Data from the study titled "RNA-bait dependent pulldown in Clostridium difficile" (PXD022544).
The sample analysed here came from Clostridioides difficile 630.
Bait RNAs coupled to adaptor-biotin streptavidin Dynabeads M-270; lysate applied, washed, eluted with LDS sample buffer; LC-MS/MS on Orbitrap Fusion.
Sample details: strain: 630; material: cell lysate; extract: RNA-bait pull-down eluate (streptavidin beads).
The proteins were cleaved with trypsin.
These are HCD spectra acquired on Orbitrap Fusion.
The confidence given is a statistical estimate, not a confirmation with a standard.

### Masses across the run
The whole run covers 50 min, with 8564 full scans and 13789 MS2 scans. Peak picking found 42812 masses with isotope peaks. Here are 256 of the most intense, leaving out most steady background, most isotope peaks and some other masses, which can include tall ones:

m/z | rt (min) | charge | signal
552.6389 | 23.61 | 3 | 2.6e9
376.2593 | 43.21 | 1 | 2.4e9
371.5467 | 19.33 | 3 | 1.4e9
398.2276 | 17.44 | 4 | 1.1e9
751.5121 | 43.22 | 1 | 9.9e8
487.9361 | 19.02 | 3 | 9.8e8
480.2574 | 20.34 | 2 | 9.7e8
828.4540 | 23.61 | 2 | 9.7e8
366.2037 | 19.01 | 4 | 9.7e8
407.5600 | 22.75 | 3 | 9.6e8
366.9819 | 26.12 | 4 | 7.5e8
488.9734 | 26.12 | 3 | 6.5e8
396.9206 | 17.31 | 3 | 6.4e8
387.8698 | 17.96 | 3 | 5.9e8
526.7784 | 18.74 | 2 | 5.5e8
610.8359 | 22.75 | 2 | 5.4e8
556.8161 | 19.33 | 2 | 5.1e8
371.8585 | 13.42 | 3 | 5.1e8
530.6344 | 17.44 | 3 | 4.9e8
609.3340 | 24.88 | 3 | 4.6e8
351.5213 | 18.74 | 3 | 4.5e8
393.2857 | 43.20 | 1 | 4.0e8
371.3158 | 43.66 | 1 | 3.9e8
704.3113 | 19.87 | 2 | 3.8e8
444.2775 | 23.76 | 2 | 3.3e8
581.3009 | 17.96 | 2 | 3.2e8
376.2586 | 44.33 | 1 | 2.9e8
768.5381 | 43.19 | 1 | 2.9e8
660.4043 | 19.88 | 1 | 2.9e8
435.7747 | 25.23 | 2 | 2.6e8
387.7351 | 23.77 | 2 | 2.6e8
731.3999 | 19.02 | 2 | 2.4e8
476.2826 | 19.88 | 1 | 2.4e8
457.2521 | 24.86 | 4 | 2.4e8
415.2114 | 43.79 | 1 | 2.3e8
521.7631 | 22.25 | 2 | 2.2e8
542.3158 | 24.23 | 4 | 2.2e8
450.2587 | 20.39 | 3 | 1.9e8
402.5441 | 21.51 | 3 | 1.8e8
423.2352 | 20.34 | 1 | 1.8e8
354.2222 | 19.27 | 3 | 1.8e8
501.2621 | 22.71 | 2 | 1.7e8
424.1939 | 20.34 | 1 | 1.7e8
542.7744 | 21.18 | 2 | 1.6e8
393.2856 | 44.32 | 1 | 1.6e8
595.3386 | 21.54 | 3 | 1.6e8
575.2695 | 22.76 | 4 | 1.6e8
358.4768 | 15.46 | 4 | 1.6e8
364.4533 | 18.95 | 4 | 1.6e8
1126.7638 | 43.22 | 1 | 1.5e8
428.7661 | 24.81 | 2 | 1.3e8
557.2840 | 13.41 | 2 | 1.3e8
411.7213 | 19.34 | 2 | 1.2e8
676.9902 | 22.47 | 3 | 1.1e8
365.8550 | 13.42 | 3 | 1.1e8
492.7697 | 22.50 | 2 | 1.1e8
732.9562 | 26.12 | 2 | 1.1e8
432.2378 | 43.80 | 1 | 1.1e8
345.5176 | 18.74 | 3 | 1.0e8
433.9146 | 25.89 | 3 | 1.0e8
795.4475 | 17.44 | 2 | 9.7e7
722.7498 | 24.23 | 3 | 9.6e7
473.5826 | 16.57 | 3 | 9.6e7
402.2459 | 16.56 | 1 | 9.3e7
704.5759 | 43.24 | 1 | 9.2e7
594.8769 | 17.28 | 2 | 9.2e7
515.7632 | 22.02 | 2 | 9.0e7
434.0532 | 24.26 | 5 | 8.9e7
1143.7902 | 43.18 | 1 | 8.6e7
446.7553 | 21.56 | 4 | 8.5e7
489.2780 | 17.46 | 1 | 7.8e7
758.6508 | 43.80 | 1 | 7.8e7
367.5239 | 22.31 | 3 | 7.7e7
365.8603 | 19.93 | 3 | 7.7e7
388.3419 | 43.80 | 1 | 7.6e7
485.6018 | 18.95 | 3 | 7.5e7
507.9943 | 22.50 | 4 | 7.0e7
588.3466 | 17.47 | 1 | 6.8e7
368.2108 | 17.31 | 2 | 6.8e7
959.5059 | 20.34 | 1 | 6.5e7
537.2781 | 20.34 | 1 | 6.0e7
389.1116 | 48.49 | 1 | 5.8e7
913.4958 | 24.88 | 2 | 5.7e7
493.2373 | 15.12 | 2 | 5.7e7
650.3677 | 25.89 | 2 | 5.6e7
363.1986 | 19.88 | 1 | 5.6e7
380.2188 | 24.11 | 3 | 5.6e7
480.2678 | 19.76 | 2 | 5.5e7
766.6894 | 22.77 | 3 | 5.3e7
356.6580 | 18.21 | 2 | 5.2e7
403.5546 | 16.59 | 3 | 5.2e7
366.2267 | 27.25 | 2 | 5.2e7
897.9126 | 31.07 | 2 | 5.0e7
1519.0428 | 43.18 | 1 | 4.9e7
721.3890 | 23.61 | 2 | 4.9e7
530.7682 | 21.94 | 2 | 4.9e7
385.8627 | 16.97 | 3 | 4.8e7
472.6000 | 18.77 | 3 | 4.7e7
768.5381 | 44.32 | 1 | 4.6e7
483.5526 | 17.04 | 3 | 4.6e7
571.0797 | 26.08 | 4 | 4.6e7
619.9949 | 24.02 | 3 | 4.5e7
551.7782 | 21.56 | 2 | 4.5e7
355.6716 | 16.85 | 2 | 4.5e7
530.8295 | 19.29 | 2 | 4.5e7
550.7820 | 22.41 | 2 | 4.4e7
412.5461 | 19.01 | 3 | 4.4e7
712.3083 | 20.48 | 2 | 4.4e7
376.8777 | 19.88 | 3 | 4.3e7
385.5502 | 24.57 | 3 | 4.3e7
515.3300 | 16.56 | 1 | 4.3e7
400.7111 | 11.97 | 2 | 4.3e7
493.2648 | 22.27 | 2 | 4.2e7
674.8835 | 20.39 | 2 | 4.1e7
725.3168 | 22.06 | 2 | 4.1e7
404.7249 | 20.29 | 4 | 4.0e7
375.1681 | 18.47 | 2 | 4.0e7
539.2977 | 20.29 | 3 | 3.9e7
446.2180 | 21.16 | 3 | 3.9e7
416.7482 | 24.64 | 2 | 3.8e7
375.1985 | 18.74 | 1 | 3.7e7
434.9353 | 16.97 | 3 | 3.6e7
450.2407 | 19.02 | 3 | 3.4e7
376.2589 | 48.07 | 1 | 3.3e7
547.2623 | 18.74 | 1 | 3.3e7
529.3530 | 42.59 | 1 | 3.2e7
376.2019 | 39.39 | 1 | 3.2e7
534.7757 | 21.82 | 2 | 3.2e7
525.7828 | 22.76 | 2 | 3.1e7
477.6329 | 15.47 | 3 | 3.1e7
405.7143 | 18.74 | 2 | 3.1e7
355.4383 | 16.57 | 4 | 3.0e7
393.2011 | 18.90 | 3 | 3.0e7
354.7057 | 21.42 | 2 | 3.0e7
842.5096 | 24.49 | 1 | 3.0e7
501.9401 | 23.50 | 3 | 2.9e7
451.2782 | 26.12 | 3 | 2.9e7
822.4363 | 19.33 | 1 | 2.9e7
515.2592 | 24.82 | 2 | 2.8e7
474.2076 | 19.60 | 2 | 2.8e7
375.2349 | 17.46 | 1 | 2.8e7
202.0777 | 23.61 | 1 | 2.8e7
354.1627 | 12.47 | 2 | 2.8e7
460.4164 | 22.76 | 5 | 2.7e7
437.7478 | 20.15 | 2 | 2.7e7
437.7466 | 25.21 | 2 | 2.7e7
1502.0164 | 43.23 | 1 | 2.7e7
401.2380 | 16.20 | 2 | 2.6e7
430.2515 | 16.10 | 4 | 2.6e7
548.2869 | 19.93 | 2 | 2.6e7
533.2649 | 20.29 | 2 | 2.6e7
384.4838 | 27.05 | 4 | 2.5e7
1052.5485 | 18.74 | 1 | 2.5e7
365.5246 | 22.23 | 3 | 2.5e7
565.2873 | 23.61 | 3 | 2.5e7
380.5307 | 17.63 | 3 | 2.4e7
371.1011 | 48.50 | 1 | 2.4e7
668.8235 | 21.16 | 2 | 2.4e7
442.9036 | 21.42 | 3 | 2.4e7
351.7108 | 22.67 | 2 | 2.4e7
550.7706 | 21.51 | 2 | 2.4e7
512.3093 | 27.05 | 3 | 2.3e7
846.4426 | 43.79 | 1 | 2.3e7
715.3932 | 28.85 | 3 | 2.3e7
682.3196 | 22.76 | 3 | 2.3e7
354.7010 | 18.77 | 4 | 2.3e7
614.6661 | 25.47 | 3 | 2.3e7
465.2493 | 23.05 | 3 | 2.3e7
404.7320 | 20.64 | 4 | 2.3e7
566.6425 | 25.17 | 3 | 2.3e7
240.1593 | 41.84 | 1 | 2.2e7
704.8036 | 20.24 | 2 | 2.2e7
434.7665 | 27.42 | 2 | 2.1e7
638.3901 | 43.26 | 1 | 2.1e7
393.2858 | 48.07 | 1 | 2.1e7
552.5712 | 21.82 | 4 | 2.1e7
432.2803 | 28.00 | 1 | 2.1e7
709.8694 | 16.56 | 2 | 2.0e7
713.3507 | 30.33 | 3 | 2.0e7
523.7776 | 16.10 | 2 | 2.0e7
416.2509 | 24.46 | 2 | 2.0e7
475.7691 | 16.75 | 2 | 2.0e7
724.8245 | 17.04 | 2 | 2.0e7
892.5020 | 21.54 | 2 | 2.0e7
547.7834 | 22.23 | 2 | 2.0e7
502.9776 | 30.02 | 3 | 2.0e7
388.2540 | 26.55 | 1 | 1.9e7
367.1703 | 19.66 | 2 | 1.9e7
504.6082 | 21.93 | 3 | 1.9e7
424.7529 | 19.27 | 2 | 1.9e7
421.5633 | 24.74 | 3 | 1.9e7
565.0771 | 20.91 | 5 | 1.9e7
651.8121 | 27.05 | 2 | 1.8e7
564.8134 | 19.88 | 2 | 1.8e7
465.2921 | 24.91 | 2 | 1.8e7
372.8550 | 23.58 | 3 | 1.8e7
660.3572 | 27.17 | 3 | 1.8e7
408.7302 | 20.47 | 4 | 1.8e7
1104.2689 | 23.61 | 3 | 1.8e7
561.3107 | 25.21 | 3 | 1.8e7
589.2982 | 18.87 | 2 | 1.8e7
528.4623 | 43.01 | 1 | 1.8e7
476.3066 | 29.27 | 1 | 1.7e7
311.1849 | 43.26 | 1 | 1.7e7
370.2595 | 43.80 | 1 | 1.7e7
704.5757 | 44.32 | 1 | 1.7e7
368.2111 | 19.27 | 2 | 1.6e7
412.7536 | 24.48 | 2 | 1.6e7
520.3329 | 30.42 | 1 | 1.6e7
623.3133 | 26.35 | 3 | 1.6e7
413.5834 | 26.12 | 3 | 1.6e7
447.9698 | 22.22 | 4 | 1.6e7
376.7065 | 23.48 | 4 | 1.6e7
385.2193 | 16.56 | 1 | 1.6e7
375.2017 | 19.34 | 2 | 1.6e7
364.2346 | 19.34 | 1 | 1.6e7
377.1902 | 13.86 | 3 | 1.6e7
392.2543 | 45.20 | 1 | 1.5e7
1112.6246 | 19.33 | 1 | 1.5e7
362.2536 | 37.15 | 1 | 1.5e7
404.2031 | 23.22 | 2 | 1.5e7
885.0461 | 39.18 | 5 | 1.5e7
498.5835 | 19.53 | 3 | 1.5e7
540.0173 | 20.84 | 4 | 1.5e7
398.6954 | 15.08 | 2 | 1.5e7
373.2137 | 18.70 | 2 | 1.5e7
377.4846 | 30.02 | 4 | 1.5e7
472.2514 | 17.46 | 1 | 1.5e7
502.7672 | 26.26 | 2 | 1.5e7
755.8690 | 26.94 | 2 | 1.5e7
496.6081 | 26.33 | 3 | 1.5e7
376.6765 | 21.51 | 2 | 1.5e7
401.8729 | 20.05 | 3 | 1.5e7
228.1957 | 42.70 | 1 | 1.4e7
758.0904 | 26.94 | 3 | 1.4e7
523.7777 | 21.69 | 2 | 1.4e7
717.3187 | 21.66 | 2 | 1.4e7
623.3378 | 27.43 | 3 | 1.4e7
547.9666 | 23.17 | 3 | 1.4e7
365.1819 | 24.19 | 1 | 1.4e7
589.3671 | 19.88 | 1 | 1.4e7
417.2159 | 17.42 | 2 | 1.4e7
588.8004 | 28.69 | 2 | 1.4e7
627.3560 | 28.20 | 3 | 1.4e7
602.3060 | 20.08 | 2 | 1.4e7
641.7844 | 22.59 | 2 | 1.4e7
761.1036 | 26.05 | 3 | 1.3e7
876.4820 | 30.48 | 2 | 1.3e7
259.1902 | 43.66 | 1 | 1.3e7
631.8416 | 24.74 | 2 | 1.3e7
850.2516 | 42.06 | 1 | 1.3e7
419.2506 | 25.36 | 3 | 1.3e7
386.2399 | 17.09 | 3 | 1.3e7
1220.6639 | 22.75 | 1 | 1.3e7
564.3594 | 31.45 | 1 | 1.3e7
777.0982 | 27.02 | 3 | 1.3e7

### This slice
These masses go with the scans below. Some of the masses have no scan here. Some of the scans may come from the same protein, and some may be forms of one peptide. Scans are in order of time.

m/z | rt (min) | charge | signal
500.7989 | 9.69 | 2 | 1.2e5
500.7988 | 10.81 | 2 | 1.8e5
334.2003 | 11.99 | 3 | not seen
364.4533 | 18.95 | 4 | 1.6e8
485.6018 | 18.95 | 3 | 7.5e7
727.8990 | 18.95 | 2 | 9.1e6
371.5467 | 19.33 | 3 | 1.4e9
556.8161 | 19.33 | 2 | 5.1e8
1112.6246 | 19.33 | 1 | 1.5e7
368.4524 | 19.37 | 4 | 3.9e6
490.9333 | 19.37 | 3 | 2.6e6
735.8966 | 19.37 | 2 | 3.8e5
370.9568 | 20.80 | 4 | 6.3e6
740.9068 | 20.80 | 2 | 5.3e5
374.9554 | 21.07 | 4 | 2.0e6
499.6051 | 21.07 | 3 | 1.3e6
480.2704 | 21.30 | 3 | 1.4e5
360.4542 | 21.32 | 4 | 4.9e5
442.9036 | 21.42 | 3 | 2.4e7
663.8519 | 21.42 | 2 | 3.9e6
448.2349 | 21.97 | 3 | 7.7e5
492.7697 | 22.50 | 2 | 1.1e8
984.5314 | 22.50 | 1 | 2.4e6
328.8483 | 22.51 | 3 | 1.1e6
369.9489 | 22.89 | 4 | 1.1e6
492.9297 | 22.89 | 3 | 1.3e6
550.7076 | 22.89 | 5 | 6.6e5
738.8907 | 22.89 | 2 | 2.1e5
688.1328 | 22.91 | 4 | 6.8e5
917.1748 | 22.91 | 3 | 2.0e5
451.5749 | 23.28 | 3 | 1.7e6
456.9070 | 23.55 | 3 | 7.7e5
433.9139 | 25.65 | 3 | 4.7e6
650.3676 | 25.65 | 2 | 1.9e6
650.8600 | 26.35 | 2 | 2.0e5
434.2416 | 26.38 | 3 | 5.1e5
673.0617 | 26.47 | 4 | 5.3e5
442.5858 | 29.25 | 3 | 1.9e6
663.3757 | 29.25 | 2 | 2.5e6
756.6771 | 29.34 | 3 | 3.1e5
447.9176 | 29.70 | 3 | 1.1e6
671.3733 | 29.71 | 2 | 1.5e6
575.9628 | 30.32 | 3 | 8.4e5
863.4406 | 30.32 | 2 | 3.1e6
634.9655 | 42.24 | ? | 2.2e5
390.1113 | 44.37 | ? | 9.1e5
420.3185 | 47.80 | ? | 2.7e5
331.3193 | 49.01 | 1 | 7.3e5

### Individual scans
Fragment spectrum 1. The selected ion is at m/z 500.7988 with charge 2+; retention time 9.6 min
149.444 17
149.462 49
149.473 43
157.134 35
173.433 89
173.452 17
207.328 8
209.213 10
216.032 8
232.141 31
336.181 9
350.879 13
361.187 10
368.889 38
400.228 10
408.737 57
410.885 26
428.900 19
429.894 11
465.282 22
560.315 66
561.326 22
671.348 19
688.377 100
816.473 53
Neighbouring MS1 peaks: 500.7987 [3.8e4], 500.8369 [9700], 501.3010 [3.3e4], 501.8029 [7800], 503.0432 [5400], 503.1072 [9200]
Fragment annotation: a2+ 157.134, y2+ 232.141, y6-NH3++ 336.181, y3+ 361.187, y7-NH3++ 400.228, y7++ 408.737, y8++ 465.282, y5+ 560.315, y6-NH3+ 671.348, y6+ 688.377, y7+ 816.473
Interpretation: ALKQAKEGR - 0.99

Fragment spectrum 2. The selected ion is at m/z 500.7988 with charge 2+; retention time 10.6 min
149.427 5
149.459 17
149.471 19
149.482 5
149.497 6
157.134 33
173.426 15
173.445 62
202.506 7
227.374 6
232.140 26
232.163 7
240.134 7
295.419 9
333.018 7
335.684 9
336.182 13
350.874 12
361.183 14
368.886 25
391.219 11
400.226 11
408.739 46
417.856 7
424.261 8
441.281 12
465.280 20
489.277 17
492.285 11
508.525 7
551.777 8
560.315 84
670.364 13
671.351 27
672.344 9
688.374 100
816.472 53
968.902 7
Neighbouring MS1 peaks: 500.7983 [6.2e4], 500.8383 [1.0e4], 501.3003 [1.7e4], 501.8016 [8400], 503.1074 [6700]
Same precursor as scan 1. Shared peaks include that scan's y2+, y3+, y5+, y6+, y7+, y7++ and y8++.
Fragment annotation: a2+ 157.134, y2+ 232.140, y6-H2O++ 335.684, y6-NH3++ 336.182, y3+ 361.183, y7-NH3++ 400.226, y7++ 408.739, b4-NH3+ 424.261, b4+ 441.281, y8++ 465.280, y4+ 489.277, parent-NH3++ 492.285, y5+ 560.315, y6-H2O+ 670.364, y6-NH3+ 671.351, y6+ 688.374, y7+ 816.472
Interpretation: ALKQAKEGR - 0.99

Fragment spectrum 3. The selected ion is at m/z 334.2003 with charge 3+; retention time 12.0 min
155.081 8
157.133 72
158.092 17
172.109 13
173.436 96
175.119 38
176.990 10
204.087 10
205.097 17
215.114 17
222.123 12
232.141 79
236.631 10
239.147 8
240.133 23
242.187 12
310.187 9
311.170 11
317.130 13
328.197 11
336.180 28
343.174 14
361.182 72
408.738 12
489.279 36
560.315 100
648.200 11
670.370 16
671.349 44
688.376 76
The same neutral mass as scan 1, at another charge, but 2 min later. The peaks in common include that scan's y2+, y3+, y5+, y6+ and y7++.
Fragment annotation: a2+ 157.133, y1-NH3+ 158.092, y1+ 175.119, y2-NH3+ 215.114, y2+ 232.141, y4-NH3++ 236.631, internal LK 242.187, parent-H2O+++ 328.197, y6-NH3++ 336.180, y3-H2O+ 343.174, y3+ 361.182, y7++ 408.738, y4+ 489.279, y5+ 560.315, y6-H2O+ 670.370, y6-NH3+ 671.349, y6+ 688.376
Interpretation: ALKQAKEGR - 0.99

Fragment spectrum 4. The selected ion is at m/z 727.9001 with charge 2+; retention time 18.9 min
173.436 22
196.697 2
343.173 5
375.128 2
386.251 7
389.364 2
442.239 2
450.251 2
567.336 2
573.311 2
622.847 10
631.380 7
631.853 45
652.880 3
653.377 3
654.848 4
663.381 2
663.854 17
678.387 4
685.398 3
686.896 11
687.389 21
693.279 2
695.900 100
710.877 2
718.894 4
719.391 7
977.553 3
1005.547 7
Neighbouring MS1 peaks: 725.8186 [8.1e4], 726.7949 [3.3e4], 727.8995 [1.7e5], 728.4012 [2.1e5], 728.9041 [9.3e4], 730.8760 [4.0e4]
Fragment annotation: b3+ 343.173, y3-CH4SO+ 386.251, y3+ 450.251, y11-CH4SO++ 631.380, b11++ 654.848, y11++ 663.381, y6-CH4SO+ 685.398, parent-CH4SO++ 695.900, parent-H2O++ 718.894, parent-NH3++ 719.391, a9+ 977.553, b9+ 1005.547
Interpretation: EGRIHILGEM(ox)RK - 0.90

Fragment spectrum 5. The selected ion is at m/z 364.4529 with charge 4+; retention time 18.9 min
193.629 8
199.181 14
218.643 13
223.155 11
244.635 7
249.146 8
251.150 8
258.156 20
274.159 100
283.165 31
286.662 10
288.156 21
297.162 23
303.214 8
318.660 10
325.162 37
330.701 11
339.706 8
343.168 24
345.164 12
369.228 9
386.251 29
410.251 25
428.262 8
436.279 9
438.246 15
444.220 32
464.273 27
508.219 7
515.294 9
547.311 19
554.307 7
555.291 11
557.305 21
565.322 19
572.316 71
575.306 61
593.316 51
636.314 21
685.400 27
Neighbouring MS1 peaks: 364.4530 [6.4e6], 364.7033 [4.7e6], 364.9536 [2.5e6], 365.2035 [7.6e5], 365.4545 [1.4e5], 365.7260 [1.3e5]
Fragment annotation: y5-CH4SO++ 286.662, b5-H2O++ 288.156, b5++ 297.162, y2+ 303.214, y5++ 318.660, b3-H2O+ 325.162, b3+ 343.168, y3-CH4SO+ 386.251, b7++ 410.251, b4-H2O+ 438.246, internal GRIH 464.273, y4-CH4SO+ 515.294, a5+ 565.322, y5-CH4SO+ 572.316, b5-H2O+ 575.306, b5+ 593.316, y5+ 636.314, y6-CH4SO+ 685.400
Interpretation: EGRIHILGEM(ox)RK - 0.90

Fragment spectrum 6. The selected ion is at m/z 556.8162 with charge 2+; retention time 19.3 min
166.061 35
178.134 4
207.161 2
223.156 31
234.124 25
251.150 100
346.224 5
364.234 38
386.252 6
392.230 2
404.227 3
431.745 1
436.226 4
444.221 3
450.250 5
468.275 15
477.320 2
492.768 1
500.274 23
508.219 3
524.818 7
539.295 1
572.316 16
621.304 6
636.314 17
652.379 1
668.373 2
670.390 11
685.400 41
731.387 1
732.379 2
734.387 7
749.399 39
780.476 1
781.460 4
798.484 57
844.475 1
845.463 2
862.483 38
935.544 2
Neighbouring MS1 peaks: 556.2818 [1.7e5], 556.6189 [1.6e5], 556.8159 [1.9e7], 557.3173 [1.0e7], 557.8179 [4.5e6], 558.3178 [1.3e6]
Fragment annotation: a2+ 223.156, b2+ 251.150, b3-H2O+ 346.224, b3+ 364.234, y3-CH4SO+ 386.252, y7++ 431.745, y3+ 450.250, y8-CH4SO++ 468.275, b4+ 477.320, y8++ 500.274, parent-CH4SO++ 524.818, y5-CH4SO+ 572.316, y5+ 636.314, y6-CH4SO+ 685.400, y6-H2O+ 731.387, y6-NH3+ 732.379, y6+ 749.399, y7-CH4SO+ 798.484, y7-H2O+ 844.475, y7-NH3+ 845.463, y7+ 862.483, y8-CH4SO+ 935.544
Interpretation: IHILGEM(ox)RK - 0.99

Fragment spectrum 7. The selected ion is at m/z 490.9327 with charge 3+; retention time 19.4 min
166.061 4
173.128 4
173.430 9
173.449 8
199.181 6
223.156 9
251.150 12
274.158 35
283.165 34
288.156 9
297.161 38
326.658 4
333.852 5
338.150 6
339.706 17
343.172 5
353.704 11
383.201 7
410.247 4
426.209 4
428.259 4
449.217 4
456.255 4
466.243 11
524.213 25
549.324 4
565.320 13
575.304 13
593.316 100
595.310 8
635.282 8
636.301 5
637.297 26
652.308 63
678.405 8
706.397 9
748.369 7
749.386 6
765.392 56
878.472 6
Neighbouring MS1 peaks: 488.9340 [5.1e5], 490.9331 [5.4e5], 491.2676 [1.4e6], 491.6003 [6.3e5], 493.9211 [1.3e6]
Compared with scan 5, the neutral mass is about 15.99 Da heavier. Recurring here: that scan's b3+, b5+, b5++ and b7++. Moved by the same mass, divided by the ion's charge: scan 5's y5+ to 652.308, y5++ to 326.658.
Fragment annotation: internal IH-CO 223.156, internal IH 251.150, b5-H2O++ 288.156, b5++ 297.161, y5++ 326.658, b3+ 343.172, b6++ 353.704, y6++ 383.201, b7++ 410.247, a4+ 428.259, y3-NH3+ 449.217, b4+ 456.255, y3+ 466.243, a5+ 565.320, b5-H2O+ 575.304, b5+ 593.316, y5-NH3+ 635.282, y5+ 652.308, a6+ 678.405, b6+ 706.397, y6-NH3+ 748.369, y6+ 765.392, y7+ 878.472
Interpretation: EGRIHILGEM(diox)RK - 0.85

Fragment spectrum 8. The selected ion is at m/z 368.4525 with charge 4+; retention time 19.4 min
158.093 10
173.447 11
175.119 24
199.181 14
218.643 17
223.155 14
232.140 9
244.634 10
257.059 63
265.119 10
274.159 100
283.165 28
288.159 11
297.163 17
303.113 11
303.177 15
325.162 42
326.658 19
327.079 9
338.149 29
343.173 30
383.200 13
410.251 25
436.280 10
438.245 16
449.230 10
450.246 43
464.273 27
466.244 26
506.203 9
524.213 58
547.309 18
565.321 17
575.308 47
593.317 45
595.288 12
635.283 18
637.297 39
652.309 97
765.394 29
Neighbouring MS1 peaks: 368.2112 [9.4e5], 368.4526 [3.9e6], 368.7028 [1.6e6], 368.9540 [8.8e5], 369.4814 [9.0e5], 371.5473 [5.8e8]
The same neutral mass as scan 7, at another charge and at about the same time. Recurring here: scan 7's b3+, b5+, b5++, y3+, y5+, y5++, y6+ and y6++.
Fragment annotation: b5-H2O++ 288.159, b5++ 297.163, b3-H2O+ 325.162, y5++ 326.658, b3+ 343.173, y6++ 383.200, b4-H2O+ 438.245, internal GRIH 464.273, y3+ 466.244, internal GEM(diox)R 506.203, a5+ 565.321, b5-H2O+ 575.308, b5+ 593.317, y4+ 595.288, y5-NH3+ 635.283, y5+ 652.309, y6+ 765.394
Interpretation: EGRIHILGEM(diox)RK - 0.90

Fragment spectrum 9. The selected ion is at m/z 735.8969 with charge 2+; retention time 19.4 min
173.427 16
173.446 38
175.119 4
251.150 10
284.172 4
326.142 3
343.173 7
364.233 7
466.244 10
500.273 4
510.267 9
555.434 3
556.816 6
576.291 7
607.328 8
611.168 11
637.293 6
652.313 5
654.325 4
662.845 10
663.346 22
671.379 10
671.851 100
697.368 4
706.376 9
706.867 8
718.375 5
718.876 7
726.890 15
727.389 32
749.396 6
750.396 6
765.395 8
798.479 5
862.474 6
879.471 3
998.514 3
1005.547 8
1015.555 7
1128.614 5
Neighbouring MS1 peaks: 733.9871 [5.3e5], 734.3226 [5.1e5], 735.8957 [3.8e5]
Same neutral mass as scan 8, at another charge and at about the same time. Shared peaks include scan 8's b3+, y3+, y5+ and y6+.
Fragment annotation: b3-NH3+ 326.142, b3+ 343.173, internal IHI 364.233, y3+ 466.244, b5-NH3+ 576.291, y5+ 652.313, b11-NH3++ 654.325, b11++ 662.845, y11++ 671.379, parent-H2O++ 726.890, parent-NH3++ 727.389, y6+ 765.395, y8-NH3+ 998.514, b9+ 1005.547, y8+ 1015.555, y9+ 1128.614
Interpretation: EGRIHILGEM(diox)RK - 0.85

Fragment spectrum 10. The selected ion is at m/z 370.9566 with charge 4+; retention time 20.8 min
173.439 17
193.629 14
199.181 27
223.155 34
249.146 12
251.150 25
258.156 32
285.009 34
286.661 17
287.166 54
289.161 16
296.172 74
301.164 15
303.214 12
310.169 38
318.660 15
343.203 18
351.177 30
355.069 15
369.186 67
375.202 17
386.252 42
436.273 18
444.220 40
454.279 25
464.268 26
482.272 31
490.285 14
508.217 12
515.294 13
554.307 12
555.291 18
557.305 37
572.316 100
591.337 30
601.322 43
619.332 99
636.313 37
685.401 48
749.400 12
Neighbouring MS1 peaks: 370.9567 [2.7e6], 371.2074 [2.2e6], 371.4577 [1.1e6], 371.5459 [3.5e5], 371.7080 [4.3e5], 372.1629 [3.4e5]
Compared with scan 5, this peptide measures about 26.01 Da heavier. The peaks in common include scan 5's y2+, y5+ and y5++. Moved by the same mass, divided by the ion's charge: that scan's b3+ to 369.186, b5+ to 619.332, b5++ to 310.169.
Fragment annotation: y5-CH4SO++ 286.661, b5-H2O++ 301.164, y2+ 303.214, b5++ 310.169, y5++ 318.660, y6-CH4SO++ 343.203, b3-H2O+ 351.177, b3+ 369.186, y6++ 375.202, y3-CH4SO+ 386.252, a4+ 454.279, b4+ 482.272, y4-CH4SO+ 515.294, y5-CH4SO+ 572.316, a5+ 591.337, b5-H2O+ 601.322, b5+ 619.332, y5+ 636.313, y6-CH4SO+ 685.401, y6+ 749.400
Interpretation: (+26)-EGRIHILGEM(ox)RK - 0.80

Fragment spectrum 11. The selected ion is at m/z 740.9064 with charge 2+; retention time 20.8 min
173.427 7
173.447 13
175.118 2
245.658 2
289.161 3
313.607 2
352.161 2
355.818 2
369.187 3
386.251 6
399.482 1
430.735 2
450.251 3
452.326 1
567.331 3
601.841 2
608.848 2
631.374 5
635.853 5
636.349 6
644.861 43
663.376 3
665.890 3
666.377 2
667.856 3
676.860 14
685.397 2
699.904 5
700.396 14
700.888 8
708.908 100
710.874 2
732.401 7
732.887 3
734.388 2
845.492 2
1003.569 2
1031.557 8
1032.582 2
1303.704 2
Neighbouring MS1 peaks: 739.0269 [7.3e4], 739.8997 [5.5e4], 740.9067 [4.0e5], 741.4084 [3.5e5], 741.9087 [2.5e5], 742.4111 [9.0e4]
Fragment annotation: b3-NH3+ 352.161, b3+ 369.187, y3-CH4SO+ 386.251, y3+ 450.251, y11-CH4SO++ 631.374, y11++ 663.376, b11++ 667.856, y6-CH4SO+ 685.397, parent-CH4SO++ 708.908, b6+ 732.401, b7+ 845.492, a9+ 1003.569, b9+ 1031.557
Interpretation: (+26)-EGRIHILGEM(ox)RK - 0.35

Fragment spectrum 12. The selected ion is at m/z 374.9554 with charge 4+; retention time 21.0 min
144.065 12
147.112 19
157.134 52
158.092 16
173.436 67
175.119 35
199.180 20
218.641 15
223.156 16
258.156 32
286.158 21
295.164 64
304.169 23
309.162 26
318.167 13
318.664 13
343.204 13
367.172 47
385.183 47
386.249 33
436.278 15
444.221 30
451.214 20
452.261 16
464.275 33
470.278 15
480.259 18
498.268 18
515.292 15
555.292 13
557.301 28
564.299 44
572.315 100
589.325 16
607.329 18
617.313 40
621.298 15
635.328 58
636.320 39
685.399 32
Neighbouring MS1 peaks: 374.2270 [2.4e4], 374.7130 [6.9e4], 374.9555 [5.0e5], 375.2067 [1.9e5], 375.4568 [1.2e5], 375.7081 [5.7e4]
Fragment annotation: a1+ 144.065, y1+ 147.112, b5-H2O++ 309.162, b5++ 318.167, y5++ 318.664, b3-H2O+ 367.172, b3+ 385.183, y3-CH4SO+ 386.249, internal GRIH 464.275, b4-H2O+ 480.259, b4+ 498.268, y4-CH4SO+ 515.292, y5-CH4SO+ 572.315, a5+ 607.329, b5-H2O+ 617.313, b5+ 635.328, y5+ 636.320, y6-CH4SO+ 685.399
Interpretation: (ac)-EGRIHILGEM(ox)RK - 0.35

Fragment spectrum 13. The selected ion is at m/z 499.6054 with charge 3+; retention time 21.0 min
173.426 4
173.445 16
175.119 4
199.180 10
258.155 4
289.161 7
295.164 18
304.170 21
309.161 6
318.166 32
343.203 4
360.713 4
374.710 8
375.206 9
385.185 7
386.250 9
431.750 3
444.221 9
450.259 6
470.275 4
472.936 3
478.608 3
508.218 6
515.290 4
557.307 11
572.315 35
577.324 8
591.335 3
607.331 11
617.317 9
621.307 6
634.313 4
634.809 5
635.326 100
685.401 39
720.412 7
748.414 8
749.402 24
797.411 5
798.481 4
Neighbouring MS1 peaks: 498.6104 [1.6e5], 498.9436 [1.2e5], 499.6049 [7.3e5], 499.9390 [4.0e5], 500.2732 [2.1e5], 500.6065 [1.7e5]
Fragment annotation: b5-H2O++ 309.161, b5++ 318.166, y6-CH4SO++ 343.203, b6++ 374.710, y6++ 375.206, b3+ 385.185, y7++ 431.750, y3+ 450.259, b9-H2O++ 515.290, y5-CH4SO+ 572.315, a5+ 607.331, b5-H2O+ 617.317, b5+ 635.326, y6-CH4SO+ 685.401, b6+ 748.414, y6+ 749.402
Interpretation: (ac)-EGRIHILGEM(ox)RK - 0.35

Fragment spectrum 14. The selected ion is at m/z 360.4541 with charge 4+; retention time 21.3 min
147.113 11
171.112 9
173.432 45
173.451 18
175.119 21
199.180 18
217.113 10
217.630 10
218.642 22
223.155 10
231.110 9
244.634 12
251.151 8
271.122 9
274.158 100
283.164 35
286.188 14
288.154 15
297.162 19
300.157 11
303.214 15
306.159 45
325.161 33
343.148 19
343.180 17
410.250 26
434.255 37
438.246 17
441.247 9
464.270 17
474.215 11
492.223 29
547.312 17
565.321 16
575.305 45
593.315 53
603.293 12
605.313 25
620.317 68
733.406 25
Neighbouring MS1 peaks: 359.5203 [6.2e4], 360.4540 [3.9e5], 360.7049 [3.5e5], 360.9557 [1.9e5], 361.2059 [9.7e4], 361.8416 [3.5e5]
Compared with scan 5, the neutral mass is about 16.00 Da lighter. Shared peaks include that scan's b5+, b5++, b7++ and y2+. Moved by the same mass: scan 5's y5+ to 620.317.
Fragment annotation: y1+ 147.113, internal LG 171.112, y3++ 217.630, internal IH-CO 223.155, internal IH 251.151, y2-NH3+ 286.188, b5-H2O++ 288.154, b5++ 297.162, internal LGE 300.157, y2+ 303.214, b3-H2O+ 325.161, b7++ 410.250, y3+ 434.255, b4-H2O+ 438.246, internal GRIH 464.270, internal GEMR 474.215, a5+ 565.321, b5-H2O+ 575.305, b5+ 593.315, y5-NH3+ 603.293, y5+ 620.317, y6+ 733.406
Interpretation: EGRIHILGEMRK - 0.99

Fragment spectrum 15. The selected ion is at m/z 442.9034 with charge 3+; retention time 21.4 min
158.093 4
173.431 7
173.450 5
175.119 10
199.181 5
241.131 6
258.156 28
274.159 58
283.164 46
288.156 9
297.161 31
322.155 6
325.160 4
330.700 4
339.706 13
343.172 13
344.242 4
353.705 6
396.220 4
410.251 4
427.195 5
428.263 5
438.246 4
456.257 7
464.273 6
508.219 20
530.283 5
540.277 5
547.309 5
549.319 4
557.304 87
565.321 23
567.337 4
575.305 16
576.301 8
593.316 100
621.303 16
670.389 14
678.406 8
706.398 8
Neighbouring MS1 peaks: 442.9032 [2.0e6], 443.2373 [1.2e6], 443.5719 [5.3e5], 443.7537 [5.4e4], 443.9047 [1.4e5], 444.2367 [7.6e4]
Relative to scan 5, this peptide measures about 128.09 Da lighter. The peaks in common include that scan's b3+, b5+ and b5++. Shifted by that mass: scan 5's y2+ to 175.119 (y1+ here), y5+ to 508.219 (y4+ here).
Fragment annotation: y1-NH3+ 158.093, y1+ 175.119, y2-CH4SO+ 258.156, b5-H2O++ 288.156, b5++ 297.161, y2+ 322.155, b3-H2O+ 325.160, b3+ 343.172, b6++ 353.705, a4+ 428.263, b4-H2O+ 438.246, b4+ 456.257, internal GRIH 464.273, y4+ 508.219, y5-CH4SO+ 557.304, a5+ 565.321, b5-H2O+ 575.305, b5+ 593.316, y5+ 621.303, y6-CH4SO+ 670.389, a6+ 678.406, b6+ 706.398
Interpretation: EGRIHILGEM(ox)R - 0.99

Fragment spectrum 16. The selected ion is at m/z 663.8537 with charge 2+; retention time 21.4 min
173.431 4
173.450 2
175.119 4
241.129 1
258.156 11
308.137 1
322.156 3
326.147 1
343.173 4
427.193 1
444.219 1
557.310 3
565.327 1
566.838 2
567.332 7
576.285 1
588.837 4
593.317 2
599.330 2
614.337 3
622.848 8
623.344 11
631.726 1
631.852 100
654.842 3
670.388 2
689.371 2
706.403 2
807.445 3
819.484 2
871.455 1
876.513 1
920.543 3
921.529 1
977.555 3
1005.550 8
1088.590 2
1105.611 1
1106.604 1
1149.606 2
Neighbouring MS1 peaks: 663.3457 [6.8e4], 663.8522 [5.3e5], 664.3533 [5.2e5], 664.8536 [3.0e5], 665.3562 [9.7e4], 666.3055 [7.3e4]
The same neutral mass as scan 15, at another charge and at about the same time. The peaks in common include that scan's b3+, b5+, b6+, y1+ and y2+.
Fragment annotation: y1+ 175.119, y2-CH4SO+ 258.156, y2+ 322.156, b3-NH3+ 326.147, b3+ 343.173, y4-CH4SO+ 444.219, y10-CH4SO++ 567.332, b5-NH3+ 576.285, b5+ 593.317, y10++ 599.330, parent-CH4SO++ 631.852, parent-H2O++ 654.842, y6-CH4SO+ 670.388, b6-NH3+ 689.371, b6+ 706.403, y7-CH4SO+ 807.445, b7+ 819.484, y7+ 871.455, b8+ 876.513, a9+ 977.555, b9+ 1005.550, b10-CH4SO+ 1088.590
Interpretation: EGRIHILGEM(ox)R - 0.99

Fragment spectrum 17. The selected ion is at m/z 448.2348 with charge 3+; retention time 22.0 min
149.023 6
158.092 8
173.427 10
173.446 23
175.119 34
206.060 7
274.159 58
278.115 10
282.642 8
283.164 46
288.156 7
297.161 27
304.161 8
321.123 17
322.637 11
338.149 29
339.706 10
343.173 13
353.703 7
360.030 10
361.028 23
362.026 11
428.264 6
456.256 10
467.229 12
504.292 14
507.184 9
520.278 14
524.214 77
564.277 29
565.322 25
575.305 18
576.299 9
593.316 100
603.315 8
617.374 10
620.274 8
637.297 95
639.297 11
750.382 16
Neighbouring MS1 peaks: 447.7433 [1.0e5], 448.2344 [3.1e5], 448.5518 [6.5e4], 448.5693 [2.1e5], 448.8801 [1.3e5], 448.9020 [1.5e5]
Compared with scan 7, this peptide measures about 128.09 Da lighter. Recurring here: that scan's b3+, b4+, b5+, b5++ and b6++. Moved by the same mass: that scan's y3+ to 338.149 (y2+ here), y5+ to 524.214 (y4+ here), y6+ to 637.297 (y5+ here), y7+ to 750.382 (y6+ here).
Fragment annotation: y1-NH3+ 158.092, y1+ 175.119, b5-H2O++ 288.156, b5++ 297.161, y2-NH3+ 321.123, y2+ 338.149, b3+ 343.173, b6++ 353.703, a4+ 428.264, b4+ 456.256, y4-NH3+ 507.184, y4+ 524.214, a5+ 565.322, b5-H2O+ 575.305, b5+ 593.316, y5-NH3+ 620.274, y5+ 637.297, y6+ 750.382
Interpretation: EGRIHILGEM(diox)R - 0.90

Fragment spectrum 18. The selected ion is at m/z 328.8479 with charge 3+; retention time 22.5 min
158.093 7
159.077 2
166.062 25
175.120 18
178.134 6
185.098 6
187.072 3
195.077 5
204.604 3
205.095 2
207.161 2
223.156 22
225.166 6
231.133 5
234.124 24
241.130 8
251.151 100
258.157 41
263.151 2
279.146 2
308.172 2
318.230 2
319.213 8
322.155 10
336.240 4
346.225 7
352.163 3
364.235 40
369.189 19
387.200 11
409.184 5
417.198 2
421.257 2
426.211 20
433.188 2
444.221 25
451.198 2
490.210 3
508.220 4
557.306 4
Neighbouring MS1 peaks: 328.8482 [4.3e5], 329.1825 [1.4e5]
Against scan 6, this peptide measures about 128.10 Da lighter. Shared peaks include that scan's b2+ and b3+. Moved by the same mass: scan 6's y3+ to 322.155 (y2+ here), y5+ to 508.220 (y4+ here).
Fragment annotation: y1-NH3+ 158.093, internal GE-CO 159.077, y1+ 175.120, internal GE 187.072, a2+ 223.156, b2+ 251.151, y2-CH4SO+ 258.157, y2+ 322.155, a3+ 336.240, b3-H2O+ 346.225, b3+ 364.235, y3-CH4SO+ 387.200, internal HILG 421.257, y3-H2O+ 433.188, y4-CH4SO+ 444.221, y3+ 451.198, y4-H2O+ 490.210, y4+ 508.220, y5-CH4SO+ 557.306
Interpretation: IHILGEM(ox)R - 0.99

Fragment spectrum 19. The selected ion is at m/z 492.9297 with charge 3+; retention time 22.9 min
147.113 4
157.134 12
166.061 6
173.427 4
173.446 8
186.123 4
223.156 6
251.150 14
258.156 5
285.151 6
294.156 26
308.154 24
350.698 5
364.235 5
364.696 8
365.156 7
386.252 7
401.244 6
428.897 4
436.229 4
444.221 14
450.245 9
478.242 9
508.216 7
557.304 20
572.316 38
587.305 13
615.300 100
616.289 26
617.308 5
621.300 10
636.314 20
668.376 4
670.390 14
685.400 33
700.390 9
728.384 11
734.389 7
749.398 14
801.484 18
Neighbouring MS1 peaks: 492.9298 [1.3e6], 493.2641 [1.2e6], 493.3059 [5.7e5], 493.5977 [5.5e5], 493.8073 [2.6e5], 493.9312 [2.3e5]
Against scan 5, this peptide measures about 21.98 Da heavier. The peaks in common include scan 5's y5+. Moved by the same mass, divided by the ion's charge: scan 5's b3+ to 365.156, b5+ to 615.300, b5++ to 308.154.
Fragment annotation: y1+ 147.113, b5++ 308.154, internal IHI 364.235, b6++ 364.696, b3+ 365.156, y3-CH4SO+ 386.252, y3+ 450.245, b4+ 478.242, y5-CH4SO+ 572.316, a5+ 587.305, b5+ 615.300, y5+ 636.314, y6-CH4SO+ 685.400, a6+ 700.390, b6+ 728.384, y6+ 749.398
Interpretation: EGRIHILGEM(ox)RK plus a sodium ion in place of a proton (+21.982 Da), site not determined - 0.90

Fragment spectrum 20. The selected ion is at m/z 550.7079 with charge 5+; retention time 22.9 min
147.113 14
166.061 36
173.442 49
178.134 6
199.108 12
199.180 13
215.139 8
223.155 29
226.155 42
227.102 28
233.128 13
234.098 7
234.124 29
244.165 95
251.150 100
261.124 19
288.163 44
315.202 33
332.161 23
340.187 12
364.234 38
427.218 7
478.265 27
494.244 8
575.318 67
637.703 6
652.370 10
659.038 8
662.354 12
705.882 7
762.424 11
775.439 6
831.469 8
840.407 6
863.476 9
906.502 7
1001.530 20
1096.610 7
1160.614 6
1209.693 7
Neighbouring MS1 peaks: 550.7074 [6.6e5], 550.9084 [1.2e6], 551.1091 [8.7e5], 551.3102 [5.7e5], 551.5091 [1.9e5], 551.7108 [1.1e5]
Fragment annotation: y1+ 147.113, internal PE-CO 199.108, internal TI 215.139, a2+ 223.155, y2-H2O+ 226.155, internal PE 227.102, internal PY-CO 233.128, y2+ 244.165, b2+ 251.150, internal PY 261.124, y5++ 288.163, y3+ 315.202, internal PYA 332.161, internal PEL 340.187, b3+ 364.234, internal PELS 427.218, y4+ 478.265, y5+ 575.318, internal PKPELS 652.370, b17+++ 659.038, y6+ 662.354, b13++ 762.424, y7+ 775.439, y9+ 1001.530
Interpretation: IHILGEM(ox)RKTISQPKPELSPYAPK - 0.90

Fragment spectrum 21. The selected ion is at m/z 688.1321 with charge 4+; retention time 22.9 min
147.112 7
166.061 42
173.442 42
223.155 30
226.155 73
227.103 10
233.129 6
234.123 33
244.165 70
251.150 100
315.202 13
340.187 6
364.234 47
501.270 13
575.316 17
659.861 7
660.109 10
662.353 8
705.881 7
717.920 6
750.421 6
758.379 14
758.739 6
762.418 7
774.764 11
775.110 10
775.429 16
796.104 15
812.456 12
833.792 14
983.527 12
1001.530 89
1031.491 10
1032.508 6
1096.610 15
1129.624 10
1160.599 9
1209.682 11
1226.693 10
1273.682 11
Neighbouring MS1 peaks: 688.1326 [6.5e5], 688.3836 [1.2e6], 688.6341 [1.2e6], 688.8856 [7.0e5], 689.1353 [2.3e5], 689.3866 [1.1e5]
The same neutral mass as scan 20, at another charge and at about the same time. The peaks in common include scan 20's b13++, y1+, y2+, y3+, y5+, y6+, y7+ and y9+.
Fragment annotation: y1+ 147.112, a2+ 223.155, y2-H2O+ 226.155, internal PE 227.103, y2+ 244.165, b2+ 251.150, y3+ 315.202, internal PEL 340.187, b3+ 364.234, y9++ 501.270, y5+ 575.316, y23++++ 659.861, y23++++ 13C 660.109, y6+ 662.353, b13++ 762.418, y7+ 775.429, y21+++ 796.104, b21+++ 812.456, y22+++ 833.792, y9-H2O+ 983.527, y9+ 1001.530, y10+ 1129.624, y11+ 1226.693
Interpretation: IHILGEM(ox)RKTISQPKPELSPYAPK - 0.90

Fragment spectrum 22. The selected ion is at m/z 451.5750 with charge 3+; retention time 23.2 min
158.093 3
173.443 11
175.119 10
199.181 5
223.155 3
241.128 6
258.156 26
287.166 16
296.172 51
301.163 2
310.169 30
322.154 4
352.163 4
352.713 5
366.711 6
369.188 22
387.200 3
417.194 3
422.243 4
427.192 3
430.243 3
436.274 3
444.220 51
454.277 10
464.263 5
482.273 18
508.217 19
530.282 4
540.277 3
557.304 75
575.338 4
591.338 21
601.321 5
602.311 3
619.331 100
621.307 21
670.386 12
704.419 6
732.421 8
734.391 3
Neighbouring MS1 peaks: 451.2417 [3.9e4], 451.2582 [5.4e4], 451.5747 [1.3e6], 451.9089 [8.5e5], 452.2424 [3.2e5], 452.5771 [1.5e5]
Against scan 16, this peptide measures about 26.01 Da heavier. The peaks in common include scan 16's y1+ and y2+. Shifted by that mass: scan 16's b3+ to 369.188, b5+ to 619.331, b6+ to 732.421.
Fragment annotation: y1-NH3+ 158.093, y1+ 175.119, y2-CH4SO+ 258.156, b5-H2O++ 301.163, b5++ 310.169, y2+ 322.154, b3-NH3+ 352.163, b6++ 366.711, b3+ 369.188, y3-CH4SO+ 387.200, parent-CH4SO+++ 430.243, y4-CH4SO+ 444.220, a4+ 454.277, b4-H2O+ 464.263, b4+ 482.273, y4+ 508.217, y5-CH4SO+ 557.304, a5+ 591.338, b5-H2O+ 601.321, b5-NH3+ 602.311, b5+ 619.331, y5+ 621.307, y6-CH4SO+ 670.386, a6+ 704.419, b6+ 732.421, y6+ 734.391
Interpretation: (+26)-EGRIHILGEM(ox)R - 0.80

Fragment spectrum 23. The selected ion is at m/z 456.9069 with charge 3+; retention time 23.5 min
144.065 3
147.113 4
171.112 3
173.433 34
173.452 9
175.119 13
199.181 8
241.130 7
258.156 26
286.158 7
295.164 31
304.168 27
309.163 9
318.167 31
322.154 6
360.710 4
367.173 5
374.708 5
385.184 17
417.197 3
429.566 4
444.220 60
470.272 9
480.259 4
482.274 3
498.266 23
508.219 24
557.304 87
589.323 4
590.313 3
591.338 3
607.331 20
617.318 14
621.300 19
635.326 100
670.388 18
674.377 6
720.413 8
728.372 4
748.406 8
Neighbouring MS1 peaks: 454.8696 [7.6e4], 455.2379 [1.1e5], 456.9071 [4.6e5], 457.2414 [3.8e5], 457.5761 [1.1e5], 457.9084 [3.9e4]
Against scan 16, the neutral mass is about 42.01 Da heavier. The peaks in common include that scan's y1+ and y2+. Shifted by that mass: that scan's b3+ to 385.184, b5+ to 635.326, b6+ to 748.406.
Fragment annotation: a1+ 144.065, internal LG 171.112, y1+ 175.119, y2-CH4SO+ 258.156, b5-H2O++ 309.163, b5++ 318.167, y2+ 322.154, b3-H2O+ 367.173, b6++ 374.708, b3+ 385.184, y4-CH4SO+ 444.220, a4+ 470.272, b4-H2O+ 480.259, b4+ 498.266, y4+ 508.219, y5-CH4SO+ 557.304, a5+ 607.331, b5-H2O+ 617.318, y5+ 621.300, b5+ 635.326, y6-CH4SO+ 670.388, a6+ 720.413, b6+ 748.406
Interpretation: (ac)-EGRIHILGEM(ox)R - 0.85

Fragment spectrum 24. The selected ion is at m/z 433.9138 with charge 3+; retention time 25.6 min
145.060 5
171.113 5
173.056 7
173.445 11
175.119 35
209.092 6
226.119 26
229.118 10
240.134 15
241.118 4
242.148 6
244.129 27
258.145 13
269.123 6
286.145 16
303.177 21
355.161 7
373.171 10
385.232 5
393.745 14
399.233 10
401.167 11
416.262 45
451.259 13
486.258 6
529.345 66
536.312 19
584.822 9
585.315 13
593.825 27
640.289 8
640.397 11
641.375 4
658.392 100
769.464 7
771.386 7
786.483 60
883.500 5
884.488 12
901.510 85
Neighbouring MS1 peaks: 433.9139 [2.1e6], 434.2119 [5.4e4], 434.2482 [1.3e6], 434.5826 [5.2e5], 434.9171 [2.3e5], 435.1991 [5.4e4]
Fragment annotation: internal DG-CO 145.060, internal GI 171.113, internal DG 173.056, y1+ 175.119, b2+ 229.118, internal LQ 242.148, internal DK 244.129, a3+ 258.145, y2+ 303.177, internal DKE-H2O 355.161, internal DKE 373.171, y6-NH3++ 385.232, y6++ 393.745, y3-NH3+ 399.233, internal DGID 401.167, y3+ 416.262, y7++ 451.259, internal IDKE 486.258, y4+ 529.345, y9++ 536.312, y10-H2O++ 584.822, y10-NH3++ 585.315, y10++ 593.825, y5+ 658.392, b7+ 771.386, y6+ 786.483, y7-H2O+ 883.500, y7+ 901.510
Interpretation: IDGIDKEILQR - 0.99

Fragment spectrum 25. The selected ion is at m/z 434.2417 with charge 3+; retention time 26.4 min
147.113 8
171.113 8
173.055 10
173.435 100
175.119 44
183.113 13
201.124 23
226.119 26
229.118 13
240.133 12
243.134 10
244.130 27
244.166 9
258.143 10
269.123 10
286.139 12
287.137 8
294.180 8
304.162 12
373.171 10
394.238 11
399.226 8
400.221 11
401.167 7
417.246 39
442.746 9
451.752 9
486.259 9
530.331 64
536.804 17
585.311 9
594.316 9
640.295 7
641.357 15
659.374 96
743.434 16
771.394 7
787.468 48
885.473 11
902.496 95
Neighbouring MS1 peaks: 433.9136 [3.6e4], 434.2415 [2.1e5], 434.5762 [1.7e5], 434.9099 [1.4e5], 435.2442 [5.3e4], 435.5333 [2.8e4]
Relative to scan 24, this peptide measures about 0.98 Da heavier. Recurring here: scan 24's b2+, b7+ and y1+. Shifted by that mass: that scan's y2+ to 304.162, y3+ to 417.246, y4+ to 530.331, y5+ to 659.374, y6+ to 787.468.
Fragment annotation: internal GI 171.113, internal DG 173.055, y1+ 175.119, a2+ 201.124, b2+ 229.118, internal EI 243.134, internal DK 244.130, a3+ 258.143, b3+ 286.139, y2-NH3+ 287.137, y2+ 304.162, internal DKE 373.171, y6++ 394.238, b4+ 399.226, y3-NH3+ 400.221, internal DGID 401.167, y3+ 417.246, y7++ 451.752, internal IDKE 486.259, y4+ 530.331, y9++ 536.804, y10-H2O++ 585.311, y10++ 594.316, y5-H2O+ 641.357, y5+ 659.374, b7+ 771.394, y6+ 787.468, y7-NH3+ 885.473, y7+ 902.496
Interpretation: IDGIDKEILQ(deam)R - 0.99

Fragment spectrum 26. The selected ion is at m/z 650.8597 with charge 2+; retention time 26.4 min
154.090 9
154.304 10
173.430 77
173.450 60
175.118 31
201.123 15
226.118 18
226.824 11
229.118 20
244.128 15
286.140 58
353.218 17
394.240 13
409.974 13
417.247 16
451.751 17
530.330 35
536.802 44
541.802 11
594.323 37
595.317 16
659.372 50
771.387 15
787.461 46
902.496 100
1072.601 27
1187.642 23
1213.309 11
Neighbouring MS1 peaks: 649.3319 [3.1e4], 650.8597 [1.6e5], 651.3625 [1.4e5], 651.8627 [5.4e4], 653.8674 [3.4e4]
Same neutral mass as scan 25, in a different charge state and at about the same time. Shared peaks include scan 25's y4+, y5+, y6+, y6++, y7+, y7++, y9++ and y10++.
Fragment annotation: y1+ 175.118, a2+ 201.123, b2+ 229.118, internal DK 244.128, b3+ 286.140, y6++ 394.240, y3+ 417.247, y7++ 451.751, y4+ 530.330, y9++ 536.802, y10++ 594.323, y5+ 659.372, b7+ 771.387, y6+ 787.461, y7+ 902.496, y9+ 1072.601, y10+ 1187.642
Interpretation: IDGIDKEILQ(deam)R - 0.95

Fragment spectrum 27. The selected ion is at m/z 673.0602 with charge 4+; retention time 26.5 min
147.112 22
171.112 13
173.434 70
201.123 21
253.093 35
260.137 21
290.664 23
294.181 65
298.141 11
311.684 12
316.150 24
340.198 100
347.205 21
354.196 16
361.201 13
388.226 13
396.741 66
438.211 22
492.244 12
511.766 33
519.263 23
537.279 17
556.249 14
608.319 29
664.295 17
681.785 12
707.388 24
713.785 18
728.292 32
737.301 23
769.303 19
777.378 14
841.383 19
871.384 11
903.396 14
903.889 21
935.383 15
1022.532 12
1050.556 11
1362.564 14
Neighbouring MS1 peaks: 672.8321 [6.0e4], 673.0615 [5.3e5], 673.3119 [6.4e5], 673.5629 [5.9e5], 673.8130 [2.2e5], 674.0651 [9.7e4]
Fragment annotation: y1+ 147.112, internal VA 171.112, internal LS 201.123, b2+ 253.093, b5-H2O++ 260.137, y2+ 294.181, internal LSD-H2O 298.141, internal LSD 316.150, b7++ 354.196, b4+ 438.211, y4-CH4SO+ 492.244, b10++ 511.766, b5-H2O+ 519.263, b5+ 537.279, y4+ 556.249, b6+ 608.319, y6-CH4SO+ 664.295, y12-CH4SO++ 681.785, b7+ 707.388, y12++ 713.785, y6+ 728.292, y13-NH3++ 769.303, y7-CH4SO+ 777.378, y7+ 841.383, y16++ 935.383, b10+ 1022.532, y12-CH4SO+ 1362.564
Interpretation: HDGKVAVLSDIQGM(ox)EDHLGDM(ox)DFK - 0.99

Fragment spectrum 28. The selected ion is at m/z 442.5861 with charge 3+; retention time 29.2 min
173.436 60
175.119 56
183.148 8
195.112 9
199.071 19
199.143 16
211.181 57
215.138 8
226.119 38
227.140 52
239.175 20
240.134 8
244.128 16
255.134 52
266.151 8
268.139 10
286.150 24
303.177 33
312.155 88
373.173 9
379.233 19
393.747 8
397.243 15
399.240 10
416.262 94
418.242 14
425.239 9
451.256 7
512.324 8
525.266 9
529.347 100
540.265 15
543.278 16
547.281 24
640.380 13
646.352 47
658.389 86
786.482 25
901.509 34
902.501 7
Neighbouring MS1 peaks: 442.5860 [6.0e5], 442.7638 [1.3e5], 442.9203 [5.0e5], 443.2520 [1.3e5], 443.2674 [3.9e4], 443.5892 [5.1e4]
Relative to scan 24, the neutral mass is about 26.02 Da heavier. The peaks in common include that scan's y2+, y3+, y4+, y5+, y6+, y6++, y7+ and y7++. Moved by the same mass: that scan's b2+ to 255.134.
Fragment annotation: y1+ 175.119, a2+ 227.140, internal DK 244.128, b2+ 255.134, y2-NH3+ 286.150, y2+ 303.177, b3+ 312.155, internal DKE 373.173, y6++ 393.747, a4+ 397.243, y3+ 416.262, b4+ 425.239, y7++ 451.256, y4+ 529.347, b5+ 540.265, y5-H2O+ 640.380, y5+ 658.389, y6+ 786.482, y7+ 901.509
Interpretation: (+26)-IDGIDKEILQR - 0.90

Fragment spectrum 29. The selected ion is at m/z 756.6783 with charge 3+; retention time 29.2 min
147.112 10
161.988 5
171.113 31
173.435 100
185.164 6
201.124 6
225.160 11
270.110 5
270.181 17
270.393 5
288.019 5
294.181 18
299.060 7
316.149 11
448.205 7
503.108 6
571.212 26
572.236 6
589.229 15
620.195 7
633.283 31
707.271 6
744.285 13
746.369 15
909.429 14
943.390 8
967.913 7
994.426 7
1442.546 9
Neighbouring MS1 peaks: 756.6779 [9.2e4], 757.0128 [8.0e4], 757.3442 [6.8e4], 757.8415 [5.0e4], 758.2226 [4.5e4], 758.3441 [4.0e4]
Fragment annotation: y1+ 147.112, b2+ 171.113, b3+ 270.181, y2+ 294.181, internal LSD 316.149, y4+ 572.236, y6+ 744.285, y16++ 943.390, y8+ 994.426, y12+ 1442.546
Interpretation: VAVLSDIQGM(ox)EDHLGDM(diox)DFK - 0.35

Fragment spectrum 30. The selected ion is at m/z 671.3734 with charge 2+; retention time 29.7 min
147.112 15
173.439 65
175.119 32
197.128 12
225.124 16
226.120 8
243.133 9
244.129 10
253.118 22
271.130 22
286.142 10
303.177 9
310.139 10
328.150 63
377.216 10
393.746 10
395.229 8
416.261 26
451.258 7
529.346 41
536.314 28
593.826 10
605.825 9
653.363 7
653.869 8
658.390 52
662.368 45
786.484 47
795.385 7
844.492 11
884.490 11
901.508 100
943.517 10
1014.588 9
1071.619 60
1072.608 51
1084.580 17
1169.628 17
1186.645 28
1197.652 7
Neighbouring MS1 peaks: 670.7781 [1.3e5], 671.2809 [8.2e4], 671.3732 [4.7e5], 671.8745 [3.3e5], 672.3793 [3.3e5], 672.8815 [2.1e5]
Against scan 24, the neutral mass is about 42.01 Da heavier. The peaks in common include scan 24's y4+, y5+, y6+, y6++, y7+, y7++, y9++ and y10++. Shifted by that mass: scan 24's b2+ to 271.130.
Fragment annotation: y1+ 175.119, a2+ 243.133, internal DK 244.129, b2-H2O+ 253.118, b2+ 271.130, internal DGI 286.142, y2+ 303.177, b3-H2O+ 310.139, b3+ 328.150, y6++ 393.746, y3+ 416.261, y7++ 451.258, y4+ 529.346, y9++ 536.314, y10++ 593.826, y5+ 658.390, parent-H2O++ 662.368, y6+ 786.484, b7-H2O+ 795.385, y7-NH3+ 884.490, y7+ 901.508, y8+ 1014.588, y9+ 1071.619, y10-NH3+ 1169.628, y10+ 1186.645
Interpretation: (ac)-IDGIDKEILQR - 0.90

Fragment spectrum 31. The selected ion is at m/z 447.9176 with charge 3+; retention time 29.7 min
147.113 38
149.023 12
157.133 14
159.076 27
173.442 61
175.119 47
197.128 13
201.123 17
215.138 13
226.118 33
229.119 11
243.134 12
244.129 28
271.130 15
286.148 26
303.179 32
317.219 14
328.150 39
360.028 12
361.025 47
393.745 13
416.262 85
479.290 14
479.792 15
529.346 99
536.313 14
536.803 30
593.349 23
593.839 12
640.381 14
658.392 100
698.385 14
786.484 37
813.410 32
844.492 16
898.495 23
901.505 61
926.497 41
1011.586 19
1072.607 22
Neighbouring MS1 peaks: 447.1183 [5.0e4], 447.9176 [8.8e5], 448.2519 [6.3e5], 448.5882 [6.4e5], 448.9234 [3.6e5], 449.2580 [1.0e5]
Same neutral mass as scan 30, at another charge and at about the same time. Shared peaks include that scan's y2+, y3+, y4+, y5+, y6+, y6++, y7+ and y9++.
Fragment annotation: y1+ 175.119, internal ID-CO 201.123, internal ID 229.119, a2+ 243.134, internal DK 244.129, b2+ 271.130, y2-NH3+ 286.148, y2+ 303.179, b3+ 328.150, y6++ 393.745, y3+ 416.262, y4+ 529.346, y9++ 536.313, y5-H2O+ 640.381, y5+ 658.392, y6+ 786.484, y7+ 901.505
Interpretation: (ac)-IDGIDKEILQR - 0.85

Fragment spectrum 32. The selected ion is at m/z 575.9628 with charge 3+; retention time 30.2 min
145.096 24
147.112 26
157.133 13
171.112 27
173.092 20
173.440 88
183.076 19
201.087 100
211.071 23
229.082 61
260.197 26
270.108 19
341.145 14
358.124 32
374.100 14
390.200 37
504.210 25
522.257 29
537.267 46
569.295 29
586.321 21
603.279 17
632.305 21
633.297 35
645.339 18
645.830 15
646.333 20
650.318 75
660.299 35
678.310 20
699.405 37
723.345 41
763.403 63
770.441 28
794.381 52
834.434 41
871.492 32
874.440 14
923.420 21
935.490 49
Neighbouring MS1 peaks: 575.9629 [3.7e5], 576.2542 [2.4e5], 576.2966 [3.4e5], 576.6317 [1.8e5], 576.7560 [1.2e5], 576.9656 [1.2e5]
Fragment annotation: y1+ 147.112, b2+ 171.112, y2+ 260.197, internal IQM(ox)D 504.210, y4+ 522.257, y5-CH4SO+ 586.321, b6-H2O+ 603.279, y5-H2O+ 632.305, y5-NH3+ 633.297, y5+ 650.318, b7-H2O+ 660.299, b7+ 678.310, y6-CH4SO+ 699.405, y6+ 763.403, y7-CH4SO+ 770.441, y7+ 834.434, y8-CH4SO+ 871.492, b9-H2O+ 874.440, y8+ 935.490
Interpretation: VAGTEYGITAIQM(ox)DIK - 0.99

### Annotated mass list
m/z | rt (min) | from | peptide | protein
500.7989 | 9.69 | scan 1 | ALKQAKEGR | pnp
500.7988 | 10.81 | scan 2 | ALKQAKEGR | pnp
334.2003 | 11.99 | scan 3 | ALKQAKEGR | pnp
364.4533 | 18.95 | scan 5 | EGRIHILGEM(ox)RK | pnp
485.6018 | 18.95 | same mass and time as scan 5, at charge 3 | EGRIHILGEM(ox)RK | pnp
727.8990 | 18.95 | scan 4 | EGRIHILGEM(ox)RK | pnp
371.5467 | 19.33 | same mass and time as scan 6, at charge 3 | IHILGEM(ox)RK | pnp
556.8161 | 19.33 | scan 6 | IHILGEM(ox)RK | pnp
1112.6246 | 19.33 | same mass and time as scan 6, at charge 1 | IHILGEM(ox)RK | pnp
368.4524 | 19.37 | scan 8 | EGRIHILGEM(diox)RK | pnp
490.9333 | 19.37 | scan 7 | EGRIHILGEM(diox)RK | pnp
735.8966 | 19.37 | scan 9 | EGRIHILGEM(diox)RK | pnp
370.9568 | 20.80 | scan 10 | (+26)-EGRIHILGEM(ox)RK (uncertain) | pnp, if the peptide is right
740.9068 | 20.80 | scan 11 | (+26)-EGRIHILGEM(ox)RK (only a guess) | pnp, if the peptide is right
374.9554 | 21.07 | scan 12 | (ac)-EGRIHILGEM(ox)RK (only a guess) | pnp, if the peptide is right
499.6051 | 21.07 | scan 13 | (ac)-EGRIHILGEM(ox)RK (only a guess) | pnp, if the peptide is right
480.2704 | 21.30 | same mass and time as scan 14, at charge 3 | EGRIHILGEMRK | pnp
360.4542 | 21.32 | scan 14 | EGRIHILGEMRK | pnp
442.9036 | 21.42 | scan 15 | EGRIHILGEM(ox)R | pnp
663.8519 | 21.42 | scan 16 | EGRIHILGEM(ox)R | pnp
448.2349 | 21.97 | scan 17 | EGRIHILGEM(diox)R | pnp
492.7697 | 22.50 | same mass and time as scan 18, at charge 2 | IHILGEM(ox)R | pnp
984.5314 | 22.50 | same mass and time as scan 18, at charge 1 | IHILGEM(ox)R | pnp
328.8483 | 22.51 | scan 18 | IHILGEM(ox)R | pnp
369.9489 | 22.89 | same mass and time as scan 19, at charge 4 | EGRIHILGEM(ox)RK, carrying a sodium ion in place of a proton (+21.982 Da) at an undetermined site | pnp
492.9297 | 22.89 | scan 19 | EGRIHILGEM(ox)RK, carrying a sodium ion in place of a proton (+21.982 Da) at an undetermined site | pnp
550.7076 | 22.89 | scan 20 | IHILGEM(ox)RKTISQPKPELSPYAPK | pnp
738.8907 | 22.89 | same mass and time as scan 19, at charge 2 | EGRIHILGEM(ox)RK with a sodium ion in place of a proton (+21.982 Da) (unlocalised) | pnp
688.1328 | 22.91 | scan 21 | IHILGEM(ox)RKTISQPKPELSPYAPK | pnp
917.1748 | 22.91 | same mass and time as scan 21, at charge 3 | IHILGEM(ox)RKTISQPKPELSPYAPK | pnp
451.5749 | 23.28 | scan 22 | (+26)-EGRIHILGEM(ox)R (uncertain) | pnp, if the peptide is right
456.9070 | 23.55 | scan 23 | (ac)-EGRIHILGEM(ox)R | pnp
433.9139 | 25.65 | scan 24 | IDGIDKEILQR | pnp
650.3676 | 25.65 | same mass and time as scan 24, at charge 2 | IDGIDKEILQR | pnp
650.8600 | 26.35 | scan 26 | IDGIDKEILQ(deam)R | pnp
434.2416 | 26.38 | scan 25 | IDGIDKEILQ(deam)R | pnp
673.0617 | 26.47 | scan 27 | HDGKVAVLSDIQGM(ox)EDHLGDM(ox)DFK | pnp
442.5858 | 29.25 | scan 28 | (+26)-IDGIDKEILQR | pnp
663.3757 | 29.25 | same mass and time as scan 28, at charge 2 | (+26)-IDGIDKEILQR | pnp
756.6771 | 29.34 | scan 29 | VAVLSDIQGM(ox)EDHLGDM(diox)DFK (only a guess) | pnp, if the peptide is right
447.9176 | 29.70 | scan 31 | (ac)-IDGIDKEILQR | pnp
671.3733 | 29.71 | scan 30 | (ac)-IDGIDKEILQR | pnp
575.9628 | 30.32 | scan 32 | VAGTEYGITAIQM(ox)DIK | pnp
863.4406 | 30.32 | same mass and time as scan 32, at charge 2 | VAGTEYGITAIQM(ox)DIK | pnp
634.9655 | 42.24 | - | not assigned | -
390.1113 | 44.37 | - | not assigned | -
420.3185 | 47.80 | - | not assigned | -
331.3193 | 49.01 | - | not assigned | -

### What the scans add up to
- Scans 1, 2, 3, 4, 5, 6, 7, 8, 9, 14, 15, 16, 17, 18, 19, 20, 21, 23, 24, 25, 26, 27, 28, 30, 31 and 32: 9 peptides of Polyribonucleotide nucleotidyltransferase (pnp, Q18BI4). These scans cover residues 473-556 of its 703 residues. Scans 10, 11, 12, 13, 22 and 29 may belong here too.